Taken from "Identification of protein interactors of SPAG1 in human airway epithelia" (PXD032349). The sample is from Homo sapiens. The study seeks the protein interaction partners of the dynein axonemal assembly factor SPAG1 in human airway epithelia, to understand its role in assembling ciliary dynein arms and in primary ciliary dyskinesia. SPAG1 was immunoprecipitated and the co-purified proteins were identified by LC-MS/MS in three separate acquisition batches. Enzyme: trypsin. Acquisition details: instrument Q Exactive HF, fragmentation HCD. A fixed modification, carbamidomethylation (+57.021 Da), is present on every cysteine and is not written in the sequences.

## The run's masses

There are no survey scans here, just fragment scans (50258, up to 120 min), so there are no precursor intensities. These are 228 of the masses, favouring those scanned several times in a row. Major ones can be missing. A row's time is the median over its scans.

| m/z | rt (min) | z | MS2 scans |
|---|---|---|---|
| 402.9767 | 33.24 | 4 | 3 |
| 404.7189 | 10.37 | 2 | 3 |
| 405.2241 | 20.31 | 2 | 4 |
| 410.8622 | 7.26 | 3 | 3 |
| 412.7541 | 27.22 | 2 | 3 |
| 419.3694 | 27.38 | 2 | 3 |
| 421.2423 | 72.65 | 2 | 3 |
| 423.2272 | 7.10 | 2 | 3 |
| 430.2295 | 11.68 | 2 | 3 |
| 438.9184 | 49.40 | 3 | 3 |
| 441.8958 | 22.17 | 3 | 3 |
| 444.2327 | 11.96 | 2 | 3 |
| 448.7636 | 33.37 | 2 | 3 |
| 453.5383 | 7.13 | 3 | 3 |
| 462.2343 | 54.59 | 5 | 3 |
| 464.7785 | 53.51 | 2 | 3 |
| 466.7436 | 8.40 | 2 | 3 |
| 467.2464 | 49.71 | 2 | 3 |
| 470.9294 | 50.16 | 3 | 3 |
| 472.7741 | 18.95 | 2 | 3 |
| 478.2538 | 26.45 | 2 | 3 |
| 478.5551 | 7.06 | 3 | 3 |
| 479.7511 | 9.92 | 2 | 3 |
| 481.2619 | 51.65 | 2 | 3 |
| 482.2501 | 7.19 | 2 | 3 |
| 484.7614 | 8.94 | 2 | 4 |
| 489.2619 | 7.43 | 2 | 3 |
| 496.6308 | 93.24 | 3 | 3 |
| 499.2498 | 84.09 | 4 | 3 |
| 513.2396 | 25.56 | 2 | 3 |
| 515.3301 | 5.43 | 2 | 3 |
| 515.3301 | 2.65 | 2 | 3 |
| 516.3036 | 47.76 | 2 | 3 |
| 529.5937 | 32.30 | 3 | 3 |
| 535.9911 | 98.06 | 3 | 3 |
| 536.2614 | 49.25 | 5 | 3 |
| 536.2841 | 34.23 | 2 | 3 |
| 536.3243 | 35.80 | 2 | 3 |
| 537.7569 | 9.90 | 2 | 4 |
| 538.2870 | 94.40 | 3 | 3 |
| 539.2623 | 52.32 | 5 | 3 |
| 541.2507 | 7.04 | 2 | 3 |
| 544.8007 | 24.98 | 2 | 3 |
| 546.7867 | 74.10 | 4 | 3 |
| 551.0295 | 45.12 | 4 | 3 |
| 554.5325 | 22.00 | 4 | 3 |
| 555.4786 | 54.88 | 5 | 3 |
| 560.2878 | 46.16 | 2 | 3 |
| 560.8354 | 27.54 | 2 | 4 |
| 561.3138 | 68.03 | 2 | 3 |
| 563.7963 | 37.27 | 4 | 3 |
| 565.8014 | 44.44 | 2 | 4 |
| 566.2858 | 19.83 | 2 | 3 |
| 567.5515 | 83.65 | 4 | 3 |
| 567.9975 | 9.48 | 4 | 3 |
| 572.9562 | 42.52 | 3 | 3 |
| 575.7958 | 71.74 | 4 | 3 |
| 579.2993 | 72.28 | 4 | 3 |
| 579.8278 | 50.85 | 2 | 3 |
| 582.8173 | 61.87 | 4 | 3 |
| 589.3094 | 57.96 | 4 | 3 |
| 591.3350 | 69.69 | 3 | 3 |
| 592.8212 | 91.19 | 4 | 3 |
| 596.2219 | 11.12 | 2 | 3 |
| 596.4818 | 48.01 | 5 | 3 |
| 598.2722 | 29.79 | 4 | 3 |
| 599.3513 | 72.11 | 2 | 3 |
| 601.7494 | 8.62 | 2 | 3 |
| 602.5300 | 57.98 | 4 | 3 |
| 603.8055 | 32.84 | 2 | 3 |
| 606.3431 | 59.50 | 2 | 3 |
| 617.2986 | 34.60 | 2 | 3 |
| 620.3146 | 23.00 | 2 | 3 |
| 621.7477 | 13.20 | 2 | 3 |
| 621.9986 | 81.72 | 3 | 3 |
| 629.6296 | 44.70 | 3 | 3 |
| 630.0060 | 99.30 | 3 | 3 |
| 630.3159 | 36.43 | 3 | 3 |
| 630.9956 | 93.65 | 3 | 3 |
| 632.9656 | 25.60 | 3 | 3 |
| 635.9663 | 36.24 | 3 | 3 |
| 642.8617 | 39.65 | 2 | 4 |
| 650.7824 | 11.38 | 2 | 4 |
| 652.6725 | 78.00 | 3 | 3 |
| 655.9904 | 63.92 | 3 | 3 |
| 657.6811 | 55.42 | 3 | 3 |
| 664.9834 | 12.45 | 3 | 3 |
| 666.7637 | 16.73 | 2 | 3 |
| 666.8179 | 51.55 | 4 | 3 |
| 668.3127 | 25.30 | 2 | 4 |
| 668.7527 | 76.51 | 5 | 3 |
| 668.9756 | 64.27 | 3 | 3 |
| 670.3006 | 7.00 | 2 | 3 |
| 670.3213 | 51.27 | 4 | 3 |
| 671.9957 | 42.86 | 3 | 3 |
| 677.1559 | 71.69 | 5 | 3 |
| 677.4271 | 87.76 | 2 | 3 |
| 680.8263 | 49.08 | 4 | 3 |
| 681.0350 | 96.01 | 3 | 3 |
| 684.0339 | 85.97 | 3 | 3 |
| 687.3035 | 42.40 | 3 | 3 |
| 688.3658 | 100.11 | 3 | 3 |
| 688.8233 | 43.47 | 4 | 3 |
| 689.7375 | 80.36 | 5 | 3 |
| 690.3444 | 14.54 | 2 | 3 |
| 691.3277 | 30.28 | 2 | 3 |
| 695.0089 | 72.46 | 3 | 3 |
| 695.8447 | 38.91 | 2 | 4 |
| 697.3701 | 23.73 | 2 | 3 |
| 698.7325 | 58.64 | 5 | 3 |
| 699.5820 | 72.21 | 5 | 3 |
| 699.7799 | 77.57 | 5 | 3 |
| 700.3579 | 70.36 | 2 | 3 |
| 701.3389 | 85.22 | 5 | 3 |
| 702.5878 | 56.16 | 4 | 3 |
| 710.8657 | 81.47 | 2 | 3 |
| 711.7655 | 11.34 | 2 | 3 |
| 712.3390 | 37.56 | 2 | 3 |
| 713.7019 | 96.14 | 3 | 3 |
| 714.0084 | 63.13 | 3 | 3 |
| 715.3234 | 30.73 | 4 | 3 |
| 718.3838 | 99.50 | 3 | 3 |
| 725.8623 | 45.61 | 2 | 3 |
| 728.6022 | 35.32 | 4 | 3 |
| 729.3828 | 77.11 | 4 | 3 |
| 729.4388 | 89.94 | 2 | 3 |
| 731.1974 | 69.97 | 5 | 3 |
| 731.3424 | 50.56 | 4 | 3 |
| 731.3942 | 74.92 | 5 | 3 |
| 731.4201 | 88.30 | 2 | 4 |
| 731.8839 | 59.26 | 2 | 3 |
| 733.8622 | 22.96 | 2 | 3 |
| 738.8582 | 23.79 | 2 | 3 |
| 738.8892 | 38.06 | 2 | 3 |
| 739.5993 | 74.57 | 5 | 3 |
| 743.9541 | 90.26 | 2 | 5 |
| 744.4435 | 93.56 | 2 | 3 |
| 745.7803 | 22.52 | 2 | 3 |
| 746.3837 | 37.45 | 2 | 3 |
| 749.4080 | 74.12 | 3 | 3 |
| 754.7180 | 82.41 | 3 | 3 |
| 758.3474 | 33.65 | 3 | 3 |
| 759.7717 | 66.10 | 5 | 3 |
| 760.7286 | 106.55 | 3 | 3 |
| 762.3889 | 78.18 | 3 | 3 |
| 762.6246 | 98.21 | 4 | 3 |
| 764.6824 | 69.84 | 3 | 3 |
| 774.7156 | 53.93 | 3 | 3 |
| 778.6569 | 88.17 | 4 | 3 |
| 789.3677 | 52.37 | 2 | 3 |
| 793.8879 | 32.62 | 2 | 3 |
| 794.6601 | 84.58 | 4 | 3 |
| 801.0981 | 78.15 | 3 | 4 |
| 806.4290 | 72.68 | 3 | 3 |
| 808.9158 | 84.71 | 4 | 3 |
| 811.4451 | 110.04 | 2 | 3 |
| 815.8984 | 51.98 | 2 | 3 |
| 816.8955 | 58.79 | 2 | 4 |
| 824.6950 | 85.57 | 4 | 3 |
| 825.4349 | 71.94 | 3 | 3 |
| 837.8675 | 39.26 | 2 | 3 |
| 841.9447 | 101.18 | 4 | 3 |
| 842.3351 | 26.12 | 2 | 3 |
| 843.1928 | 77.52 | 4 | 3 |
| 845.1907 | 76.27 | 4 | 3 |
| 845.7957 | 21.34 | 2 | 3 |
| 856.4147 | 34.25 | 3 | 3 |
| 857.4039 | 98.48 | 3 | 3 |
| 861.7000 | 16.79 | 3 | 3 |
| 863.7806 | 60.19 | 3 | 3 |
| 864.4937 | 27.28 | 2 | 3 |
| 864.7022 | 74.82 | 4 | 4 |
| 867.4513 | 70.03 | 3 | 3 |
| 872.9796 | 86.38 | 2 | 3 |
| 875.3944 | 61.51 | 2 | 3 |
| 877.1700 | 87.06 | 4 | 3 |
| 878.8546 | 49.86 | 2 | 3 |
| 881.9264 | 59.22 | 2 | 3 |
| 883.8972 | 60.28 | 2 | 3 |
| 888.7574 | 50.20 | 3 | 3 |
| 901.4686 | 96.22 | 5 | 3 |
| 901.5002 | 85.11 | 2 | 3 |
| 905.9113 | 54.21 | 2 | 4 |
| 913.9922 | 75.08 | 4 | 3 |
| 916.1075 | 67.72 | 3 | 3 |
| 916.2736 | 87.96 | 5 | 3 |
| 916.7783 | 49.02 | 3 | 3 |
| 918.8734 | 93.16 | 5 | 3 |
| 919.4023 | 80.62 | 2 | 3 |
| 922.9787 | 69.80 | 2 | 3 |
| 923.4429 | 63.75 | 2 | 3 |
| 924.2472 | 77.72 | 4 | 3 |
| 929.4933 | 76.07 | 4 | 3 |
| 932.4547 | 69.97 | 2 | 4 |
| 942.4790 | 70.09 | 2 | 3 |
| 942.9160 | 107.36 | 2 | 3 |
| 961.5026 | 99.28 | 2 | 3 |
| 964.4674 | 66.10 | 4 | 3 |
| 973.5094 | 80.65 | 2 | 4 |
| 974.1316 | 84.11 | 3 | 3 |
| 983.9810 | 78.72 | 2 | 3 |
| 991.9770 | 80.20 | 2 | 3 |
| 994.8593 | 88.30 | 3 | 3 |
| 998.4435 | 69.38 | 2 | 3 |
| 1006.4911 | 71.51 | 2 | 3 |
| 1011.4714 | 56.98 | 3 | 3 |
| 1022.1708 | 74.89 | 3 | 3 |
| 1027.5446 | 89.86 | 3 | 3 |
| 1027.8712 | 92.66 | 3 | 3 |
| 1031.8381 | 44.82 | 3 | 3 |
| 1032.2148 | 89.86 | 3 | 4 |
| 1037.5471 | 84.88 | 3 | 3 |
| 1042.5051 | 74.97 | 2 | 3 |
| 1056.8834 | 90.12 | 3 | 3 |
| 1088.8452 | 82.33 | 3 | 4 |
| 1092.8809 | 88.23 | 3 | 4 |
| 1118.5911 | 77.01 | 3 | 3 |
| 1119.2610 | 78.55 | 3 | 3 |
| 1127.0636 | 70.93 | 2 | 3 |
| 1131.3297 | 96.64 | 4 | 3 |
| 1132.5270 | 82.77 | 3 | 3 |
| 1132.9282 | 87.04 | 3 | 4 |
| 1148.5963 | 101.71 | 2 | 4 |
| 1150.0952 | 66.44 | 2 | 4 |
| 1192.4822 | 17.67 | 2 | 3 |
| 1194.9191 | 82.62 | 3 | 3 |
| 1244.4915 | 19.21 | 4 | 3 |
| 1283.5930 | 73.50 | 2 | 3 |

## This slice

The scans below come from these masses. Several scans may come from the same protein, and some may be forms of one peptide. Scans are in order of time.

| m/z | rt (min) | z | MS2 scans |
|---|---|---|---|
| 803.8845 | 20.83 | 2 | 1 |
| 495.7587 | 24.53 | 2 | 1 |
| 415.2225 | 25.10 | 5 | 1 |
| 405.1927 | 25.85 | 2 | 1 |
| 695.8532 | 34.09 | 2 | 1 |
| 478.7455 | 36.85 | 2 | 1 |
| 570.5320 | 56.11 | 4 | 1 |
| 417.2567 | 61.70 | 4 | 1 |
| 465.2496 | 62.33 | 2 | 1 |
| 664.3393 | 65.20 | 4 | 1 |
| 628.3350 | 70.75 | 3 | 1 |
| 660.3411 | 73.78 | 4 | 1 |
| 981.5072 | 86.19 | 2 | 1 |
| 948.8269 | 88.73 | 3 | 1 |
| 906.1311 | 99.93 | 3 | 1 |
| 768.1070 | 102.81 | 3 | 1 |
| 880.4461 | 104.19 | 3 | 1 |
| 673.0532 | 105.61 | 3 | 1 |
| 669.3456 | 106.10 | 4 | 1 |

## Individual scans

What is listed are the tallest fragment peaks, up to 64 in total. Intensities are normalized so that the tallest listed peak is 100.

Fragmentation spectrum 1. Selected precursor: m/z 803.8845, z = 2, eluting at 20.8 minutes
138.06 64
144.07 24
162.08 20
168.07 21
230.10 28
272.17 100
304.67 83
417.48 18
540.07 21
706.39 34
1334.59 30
Identified fragments: nothing assigned
Candidate: none found

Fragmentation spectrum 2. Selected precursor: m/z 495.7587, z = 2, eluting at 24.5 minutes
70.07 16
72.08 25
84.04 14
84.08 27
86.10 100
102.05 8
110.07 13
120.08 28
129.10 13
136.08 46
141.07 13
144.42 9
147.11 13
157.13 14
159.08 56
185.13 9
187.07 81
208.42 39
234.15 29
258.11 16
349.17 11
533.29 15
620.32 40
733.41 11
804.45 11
Identified fragments: E-H2O immonium 84.04; K-NH3 immonium 84.08; L/I immonium 86.10; E immonium 102.05; y1-H2O 129.10; y1 147.11; int. AL-CO 157.13; a2 159.08; int. AL 185.13; b2 187.07; y2 234.15; b3 258.11; y3 349.17; y5 533.29; y6 620.32; y7 733.41; y8 804.45
Candidate: GEALSALDSK
Conf.: 0.99
Lower-ranked matches: none
Source protein: Vesicle-trafficking protein SEC22b (SEC22B, O75396)

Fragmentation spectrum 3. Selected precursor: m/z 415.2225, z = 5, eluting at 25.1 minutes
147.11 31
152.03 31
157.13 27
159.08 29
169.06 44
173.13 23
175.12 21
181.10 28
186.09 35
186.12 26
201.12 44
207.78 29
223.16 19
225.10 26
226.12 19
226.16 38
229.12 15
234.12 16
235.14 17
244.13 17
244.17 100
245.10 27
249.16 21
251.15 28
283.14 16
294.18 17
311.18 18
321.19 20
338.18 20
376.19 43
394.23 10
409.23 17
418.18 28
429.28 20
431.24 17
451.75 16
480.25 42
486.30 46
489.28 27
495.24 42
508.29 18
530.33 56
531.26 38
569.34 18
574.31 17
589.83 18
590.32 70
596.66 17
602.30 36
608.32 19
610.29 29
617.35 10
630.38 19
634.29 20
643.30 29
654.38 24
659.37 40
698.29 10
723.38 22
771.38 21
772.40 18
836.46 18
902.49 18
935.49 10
Identified fragments: y1 147.11; b2 159.08; y2-H2O 226.16; y2 244.17; y6-H2O(2+) 321.19; y7(2+) 394.23; y4 429.28; y11(3+) 431.24; y8(2+) 451.75; int. PM(+15.99)IH 495.24; y9(2+) 508.29; y5 530.33; y10(2+) 589.83; int. PM(+15.99)IHI 608.32; b11(2+) 643.30; y6 659.37; y14-NH3(2+) 836.46; y8 902.49
Candidate: TGQPM(+15.99)IHIYLDKETGKPK
Conf.: 0.99
Lower-ranked matches: none
Source protein: RNA-binding protein EWS (EWSR1, Q01844)

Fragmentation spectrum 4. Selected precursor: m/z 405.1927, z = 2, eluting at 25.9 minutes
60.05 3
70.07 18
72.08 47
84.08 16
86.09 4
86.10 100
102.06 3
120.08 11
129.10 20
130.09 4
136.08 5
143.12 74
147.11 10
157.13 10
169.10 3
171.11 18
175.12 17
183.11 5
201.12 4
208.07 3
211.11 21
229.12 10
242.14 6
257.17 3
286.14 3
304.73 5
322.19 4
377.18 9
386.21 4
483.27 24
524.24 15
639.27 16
Identified fragments: S immonium 60.05; L/I immonium 86.10; F immonium 120.08; a2 143.12; b2 171.11; y1 175.12; int. LD-CO 201.12; int. LD 229.12; b3 286.14; y3 377.18; y4 524.24; y5 639.27
Candidate: GLDFSDR
Conf.: 0.55
Lower-ranked matches: none
Source protein: Dynactin subunit 2 (DCTN2, Q13561), if the peptide is right

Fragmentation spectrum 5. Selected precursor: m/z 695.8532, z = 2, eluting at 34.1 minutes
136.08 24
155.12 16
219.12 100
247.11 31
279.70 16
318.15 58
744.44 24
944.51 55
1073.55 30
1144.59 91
Identified fragments: a2 219.12; b2 247.11; b3 318.15; y7 744.44; y9 944.51; y10 1073.55; y11 1144.59
Candidate: M(+15.99)VAEAEATVLGQR
Conf.: 0.90
Lower-ranked matches: none
Source protein: Cingulin (CGN, Q9P2M7)

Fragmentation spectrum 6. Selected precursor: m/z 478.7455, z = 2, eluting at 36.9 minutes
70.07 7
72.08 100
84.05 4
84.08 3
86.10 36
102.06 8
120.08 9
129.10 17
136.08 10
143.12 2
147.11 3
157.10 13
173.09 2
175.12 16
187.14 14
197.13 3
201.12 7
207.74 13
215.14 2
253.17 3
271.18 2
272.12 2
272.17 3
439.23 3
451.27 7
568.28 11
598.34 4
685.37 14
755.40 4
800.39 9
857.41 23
Identified fragments: V immonium 72.08; L/I immonium 86.10; F immonium 120.08; a2 129.10; Y immonium 136.08; b2 157.10; y1 175.12; y2-NH3 271.18; b3 272.12; y3 451.27; y4 598.34; y5 685.37; y6 800.39; y7 857.41
Candidate: VGDSFYIR
Conf.: 0.99
Lower-ranked matches: none
Source protein: Tight junction protein 1 (TJP1, Q07157) (or a close relative)

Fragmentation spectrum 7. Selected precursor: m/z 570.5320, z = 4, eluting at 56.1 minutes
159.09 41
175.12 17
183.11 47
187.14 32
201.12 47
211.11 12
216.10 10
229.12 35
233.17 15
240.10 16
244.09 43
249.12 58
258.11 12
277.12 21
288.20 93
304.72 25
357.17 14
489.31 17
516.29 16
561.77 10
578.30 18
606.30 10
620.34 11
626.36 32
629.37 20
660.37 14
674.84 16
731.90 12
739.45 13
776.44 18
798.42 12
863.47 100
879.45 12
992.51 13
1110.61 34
Identified fragments: y1 175.12; a2 201.12; b2-H2O 211.11; b2 229.12; y2 288.20; int. VEQ 357.17; y11(2+) 606.30; y6 660.37; y12(2+) 674.84
Candidate: EVEQQGFLHLGEHDGSLDLR
Conf.: 0.90
Lower-ranked matches: none
Source protein: Transmembrane channel-like protein 5 (TMC5, Q6UXY8)

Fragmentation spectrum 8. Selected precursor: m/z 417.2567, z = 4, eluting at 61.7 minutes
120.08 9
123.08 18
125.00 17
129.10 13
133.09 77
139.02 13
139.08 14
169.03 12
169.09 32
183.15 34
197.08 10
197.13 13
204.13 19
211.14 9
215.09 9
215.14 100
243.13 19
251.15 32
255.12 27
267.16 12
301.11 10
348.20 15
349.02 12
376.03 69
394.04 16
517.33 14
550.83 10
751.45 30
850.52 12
Identified fragments: y1-H2O 129.10; y2 204.13; a2 215.14; b2 243.13; int. PIH 348.20; y5 517.33; y10(2+) 550.83; y7 751.45; y8 850.52
Candidate: IEIPIHIVPHVTIGK
Conf.: 0.90
Lower-ranked matches: none
Source protein: Lys-63-specific deubiquitinase BRCC36 (BRCC3, P46736)

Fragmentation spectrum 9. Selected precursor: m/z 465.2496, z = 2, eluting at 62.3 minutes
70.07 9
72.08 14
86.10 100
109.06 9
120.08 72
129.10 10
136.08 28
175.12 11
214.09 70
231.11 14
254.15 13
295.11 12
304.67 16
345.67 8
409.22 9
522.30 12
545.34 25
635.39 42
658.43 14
Identified fragments: L/I immonium 86.10; F immonium 120.08; y1 175.12; b2-CH4SO 231.11; b2 295.11; y3 409.22; y4 522.30; y5 635.39
Candidate: FM(+15.99)LLFSR
Conf.: 0.99
Lower-ranked matches: none
Source protein: AP-1 complex subunit sigma-1A (AP1S1, P61966) (or a close relative)

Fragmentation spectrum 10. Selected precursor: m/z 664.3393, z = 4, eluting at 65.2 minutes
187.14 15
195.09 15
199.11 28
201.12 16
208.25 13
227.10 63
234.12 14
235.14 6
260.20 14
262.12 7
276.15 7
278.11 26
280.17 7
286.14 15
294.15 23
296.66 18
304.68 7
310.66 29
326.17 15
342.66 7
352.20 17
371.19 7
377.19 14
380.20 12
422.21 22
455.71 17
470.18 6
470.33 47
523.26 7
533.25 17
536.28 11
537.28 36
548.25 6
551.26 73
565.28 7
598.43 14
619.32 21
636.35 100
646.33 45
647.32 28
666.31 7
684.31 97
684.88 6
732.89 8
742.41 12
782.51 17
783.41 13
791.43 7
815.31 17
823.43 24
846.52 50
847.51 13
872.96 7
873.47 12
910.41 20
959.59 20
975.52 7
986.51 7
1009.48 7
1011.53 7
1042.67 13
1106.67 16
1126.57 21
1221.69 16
Identified fragments: y3(2+) 187.14; y2 260.20; int. PEV 326.17; b6(2+) 342.66; b3 352.20; int. TM(+15.99)K 377.19; b8(2+) 455.71; int. HQGM(+15.99) 470.18; y4 470.33; int. FDFI 523.26; b5 537.28; y5 598.43; b6-H2O 666.31; b6 684.31; y11(2+) 684.88; y7-CH4SO 782.51; y13-CH4SO(2+) 791.43; y13(2+) 823.43; y7 846.52; y14(2+) 872.96; y14(2+) isotope 873.47; b8 910.41; y8 959.59; b9 1009.48; y9 1106.67; y10 1221.69
Candidate: TLHQGM(+15.99)PEVYNFDFITM(+15.99)KPILK
Conf.: 0.99
Lower-ranked matches: none
Source protein: Phospholipase B-like 1 (PLBD1, Q6P4A8)

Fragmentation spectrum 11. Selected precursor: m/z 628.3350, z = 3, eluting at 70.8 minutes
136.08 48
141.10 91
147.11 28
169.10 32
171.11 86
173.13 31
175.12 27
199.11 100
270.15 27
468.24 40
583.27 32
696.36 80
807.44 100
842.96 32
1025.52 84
Identified fragments: Y immonium 136.08; int. PA-CO 141.10; y1 147.11; int. PA 169.10; a2 171.11; b2 199.11; b3 270.15; y4 468.24; y5 583.27; y6 696.36; y14(2+) 807.44; y15(2+) 842.96; y9 1025.52
Candidate: TPAPLQHLDTLLDGTYK
Conf.: 0.90
Lower-ranked matches: none
Source protein: Protein PTHB1 (BBS9, Q3SYG4)

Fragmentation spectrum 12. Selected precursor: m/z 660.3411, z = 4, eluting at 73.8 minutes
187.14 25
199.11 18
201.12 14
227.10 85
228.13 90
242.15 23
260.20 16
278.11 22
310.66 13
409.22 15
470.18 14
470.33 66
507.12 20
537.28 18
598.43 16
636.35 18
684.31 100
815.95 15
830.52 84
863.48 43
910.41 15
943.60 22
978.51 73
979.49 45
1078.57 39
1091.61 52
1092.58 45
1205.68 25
Relative to scan 10, the neutral mass is about 15.99 Da lighter. Shared peaks include scan 10's b5, b6, b8, y2, y3(2+), y4 and y5. Shifted by that mass: scan 10's y7 to 830.52, y8 to 943.60, y10 to 1205.68.
Identified fragments: y3(2+) 187.14; y2 260.20; y4 470.33; b5 537.28; y5 598.43; b6 684.31; y7 830.52; b8 910.41; y8 943.60; y10 1205.68
Candidate: TLHQGM(+15.99)PEVYNFDFITMKPILK
Conf.: 0.90
Lower-ranked matches: none
Source protein: Phospholipase B-like 1 (PLBD1, Q6P4A8)

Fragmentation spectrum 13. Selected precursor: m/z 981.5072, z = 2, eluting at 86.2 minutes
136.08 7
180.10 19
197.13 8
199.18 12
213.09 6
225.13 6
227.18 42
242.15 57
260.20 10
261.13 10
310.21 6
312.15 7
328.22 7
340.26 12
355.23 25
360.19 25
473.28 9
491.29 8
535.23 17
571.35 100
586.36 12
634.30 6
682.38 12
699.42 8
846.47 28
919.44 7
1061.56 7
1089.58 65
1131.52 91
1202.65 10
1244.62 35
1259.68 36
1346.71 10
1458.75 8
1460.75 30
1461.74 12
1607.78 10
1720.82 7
Identified fragments: int. PD 213.09; b2-NH3 225.13; b2 242.15; y2 260.20; int. LM(+15.99) 261.13; int. PDV 312.15; b3 355.23; y5 571.35; y6-NH3 682.38; y7 846.47; y9 1089.58; y10 1202.65; y11 1259.68; y12 1346.71; y13 1460.75; y14 1607.78
Candidate: IQLM(+15.99)NSGIGWFQPDVLK
Conf.: 0.99
Lower-ranked matches: none
Source protein: BPI fold-containing family B member 1 (BPIFB1, Q8TDL5)

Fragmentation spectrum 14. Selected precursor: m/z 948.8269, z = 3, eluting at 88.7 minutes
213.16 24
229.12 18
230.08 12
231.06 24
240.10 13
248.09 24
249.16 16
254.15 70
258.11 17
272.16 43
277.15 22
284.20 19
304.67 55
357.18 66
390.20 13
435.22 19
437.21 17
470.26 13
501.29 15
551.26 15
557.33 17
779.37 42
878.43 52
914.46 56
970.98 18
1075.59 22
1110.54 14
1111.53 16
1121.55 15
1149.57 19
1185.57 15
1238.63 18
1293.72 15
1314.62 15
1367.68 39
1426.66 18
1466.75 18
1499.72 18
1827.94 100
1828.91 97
Identified fragments: b3-H2O 254.15; b3 272.16; int. VEQ 357.18; b4 435.22; int. IVEQ 470.26; y15(2+) 914.46; y16(2+) 970.98; y9 1075.59; y10 1238.63; y11 1367.68; y12 1466.75; y15 1827.94
Candidate: GTLYIVEQIPTYVEYSEQTDVLRK
Conf.: 0.90
Lower-ranked matches: none
Source protein: Phospholipase B-like 1 (PLBD1, Q6P4A8)

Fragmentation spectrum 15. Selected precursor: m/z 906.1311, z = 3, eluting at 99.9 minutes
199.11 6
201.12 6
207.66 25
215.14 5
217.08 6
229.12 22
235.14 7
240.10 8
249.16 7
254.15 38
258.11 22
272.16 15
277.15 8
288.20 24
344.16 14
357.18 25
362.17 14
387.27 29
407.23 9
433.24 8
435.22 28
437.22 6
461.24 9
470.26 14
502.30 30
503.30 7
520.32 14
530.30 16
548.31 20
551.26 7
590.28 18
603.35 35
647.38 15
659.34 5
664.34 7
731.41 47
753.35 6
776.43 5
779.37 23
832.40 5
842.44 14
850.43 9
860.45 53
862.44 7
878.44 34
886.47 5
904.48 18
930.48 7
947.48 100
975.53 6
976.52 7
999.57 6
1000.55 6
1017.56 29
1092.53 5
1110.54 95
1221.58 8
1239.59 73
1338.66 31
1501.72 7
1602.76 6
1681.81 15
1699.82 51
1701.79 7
Compared with scan 14, the neutral mass is about 128.09 Da lighter. The peaks in common include that scan's b3 and b4. Shifted by that mass: that scan's y9 to 947.48 (y8 here), y10 to 1110.54 (y9 here), y11 to 1239.59 (y10 here), y12 to 1338.66 (y11 here), y15 to 1699.82 (y14 here).
Identified fragments: int. PT 199.11; int. VE-CO 201.12; int. TL 215.14; int. SE 217.08; int. VE 229.12; int. EQ-H2O 240.10; int. LY-CO 249.16; b3-H2O 254.15; int. EQ 258.11; b3 272.16; int. LY 277.15; y2 288.20; int. PTY-H2O 344.16; int. VEQ 357.18; int. PTY 362.17; y3 387.27; a4 407.23; b4 435.22; int. PTYV 461.24; y4 502.30; a5 520.32; b5-H2O 530.30; b5 548.31; int. PTYVE 590.28; y5 603.35; b6 647.38; y6 731.41; int. PTYVEY 753.35; b7 776.43; y7-H2O 842.44; y7 860.45; b8-H2O 886.47; b8 904.48; y8 947.48; b9 1017.56; y9-H2O 1092.53; y9 1110.54; y10-H2O 1221.58; y10 1239.59; y11 1338.66; y12 1501.72; y13 1602.76; y14-H2O 1681.81; y14 1699.82
Candidate: GTLYIVEQIPTYVEYSEQTDVLR
Conf.: 0.99
Lower-ranked matches: none
Source protein: Phospholipase B-like 1 (PLBD1, Q6P4A8)

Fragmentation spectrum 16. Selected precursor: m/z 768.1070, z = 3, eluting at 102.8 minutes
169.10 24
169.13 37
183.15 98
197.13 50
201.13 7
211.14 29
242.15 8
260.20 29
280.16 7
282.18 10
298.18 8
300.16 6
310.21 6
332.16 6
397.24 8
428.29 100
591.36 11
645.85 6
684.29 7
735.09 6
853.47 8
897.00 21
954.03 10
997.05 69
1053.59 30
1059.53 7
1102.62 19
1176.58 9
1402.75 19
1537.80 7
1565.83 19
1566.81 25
Identified fragments: int. PA 169.10; a2 169.13; int. PI-CO 183.15; b2 197.13; int. IS 201.13; int. PI 211.14; y2 260.20; int. PIS-H2O 280.16; int. PAI 282.18; int. PIS 298.18; b3 310.21; int. YPA 332.16; b4 397.24; y4 428.29; y5 591.36; y19(3+) 735.09; y14(2+) 853.47; y15(2+) 897.00; y17(2+) 997.05; y18(2+) 1053.59
Candidate: VPISLSIDRLEFDLLYPAIK
Conf.: 0.90
Lower-ranked matches: none
Source protein: BPI fold-containing family B member 1 (BPIFB1, Q8TDL5)

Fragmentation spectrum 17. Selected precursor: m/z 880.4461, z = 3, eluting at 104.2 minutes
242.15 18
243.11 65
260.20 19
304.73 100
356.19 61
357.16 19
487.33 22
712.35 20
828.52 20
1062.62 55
Identified fragments: int. QL 242.15; b2 243.11; b3 356.19; y4 487.33; b6 712.35; y7 828.52; y9 1062.62
Candidate: NQLCPVIEASFNGM(+15.99)YADLLQLVK
Conf.: 0.90
Lower-ranked matches: none
Source protein: BPI fold-containing family B member 1 (BPIFB1, Q8TDL5)

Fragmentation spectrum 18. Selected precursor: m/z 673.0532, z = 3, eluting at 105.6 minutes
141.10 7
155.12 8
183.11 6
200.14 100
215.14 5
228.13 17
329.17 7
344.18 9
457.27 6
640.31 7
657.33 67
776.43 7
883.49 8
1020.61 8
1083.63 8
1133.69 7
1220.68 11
Identified fragments: a2 200.14; int. IT 215.14; b2 228.13; y6(2+) 329.17; int. ITE 344.18; int. IITE 457.27; y6-NH3 640.31; y6 657.33; y8 883.49; y10 1083.63; y11 1220.68
Candidate: NIITEIIHSILLPNQNGK
Conf.: 0.90
Lower-ranked matches: none
Source protein: BPI fold-containing family B member 1 (BPIFB1, Q8TDL5)

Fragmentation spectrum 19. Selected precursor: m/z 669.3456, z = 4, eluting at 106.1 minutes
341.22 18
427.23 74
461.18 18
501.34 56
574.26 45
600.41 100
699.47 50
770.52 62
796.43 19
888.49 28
Identified fragments: b4 461.18; y5 501.34; b5 574.26; y6 600.41; y7 699.47; y8 770.52
Candidate: NAM(+15.99)QIVGFM(+15.99)DHEAESVLAVVAAVLK
Conf.: 0.90
Lower-ranked matches: none
Source protein: Unconventional myosin-Ib (MYO1B, O43795)

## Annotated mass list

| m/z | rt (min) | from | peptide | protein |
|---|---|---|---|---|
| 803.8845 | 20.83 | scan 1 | not assigned | - |
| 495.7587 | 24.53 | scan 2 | GEALSALDSK | SEC22B |
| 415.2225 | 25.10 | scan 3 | TGQPM(+15.99)IHIYLDKETGKPK | EWSR1 |
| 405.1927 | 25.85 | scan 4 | GLDFSDR (uncertain) | DCTN2, if the peptide is right |
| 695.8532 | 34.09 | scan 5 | M(+15.99)VAEAEATVLGQR | CGN |
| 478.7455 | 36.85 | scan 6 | VGDSFYIR | TJP1 (or a close relative) |
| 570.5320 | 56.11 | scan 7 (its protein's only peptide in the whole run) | EVEQQGFLHLGEHDGSLDLR | TMC5 (rests on one peptide) |
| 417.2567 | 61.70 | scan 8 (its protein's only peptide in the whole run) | IEIPIHIVPHVTIGK | BRCC3 (rests on one peptide) |
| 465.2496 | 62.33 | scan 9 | FM(+15.99)LLFSR | AP1S1 (or a close relative) |
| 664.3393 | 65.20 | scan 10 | TLHQGM(+15.99)PEVYNFDFITM(+15.99)KPILK | PLBD1 |
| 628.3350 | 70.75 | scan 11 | TPAPLQHLDTLLDGTYK | BBS9 |
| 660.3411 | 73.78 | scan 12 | TLHQGM(+15.99)PEVYNFDFITMKPILK | PLBD1 |
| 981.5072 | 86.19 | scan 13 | IQLM(+15.99)NSGIGWFQPDVLK | BPIFB1 |
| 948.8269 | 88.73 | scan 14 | GTLYIVEQIPTYVEYSEQTDVLRK | PLBD1 |
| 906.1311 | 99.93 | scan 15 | GTLYIVEQIPTYVEYSEQTDVLR | PLBD1 |
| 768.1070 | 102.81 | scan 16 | VPISLSIDRLEFDLLYPAIK | BPIFB1 |
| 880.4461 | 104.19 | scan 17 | NQLCPVIEASFNGM(+15.99)YADLLQLVK | BPIFB1 |
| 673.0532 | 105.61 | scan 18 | NIITEIIHSILLPNQNGK | BPIFB1 |
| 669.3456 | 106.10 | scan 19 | NAM(+15.99)QIVGFM(+15.99)DHEAESVLAVVAAVLK | MYO1B |

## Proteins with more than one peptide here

- Scans 10, 12, 14 and 15: 3 peptides of Phospholipase B-like 1 (PLBD1, Q6P4A8). These scans cover residues 372-395 and 528-549 of its 553 residues.
- Scans 13, 16, 17 and 18: 4 peptides of BPI fold-containing family B member 1 (BPIFB1, Q8TDL5). These scans cover residues 198-240 and 407-441 of its 484 residues.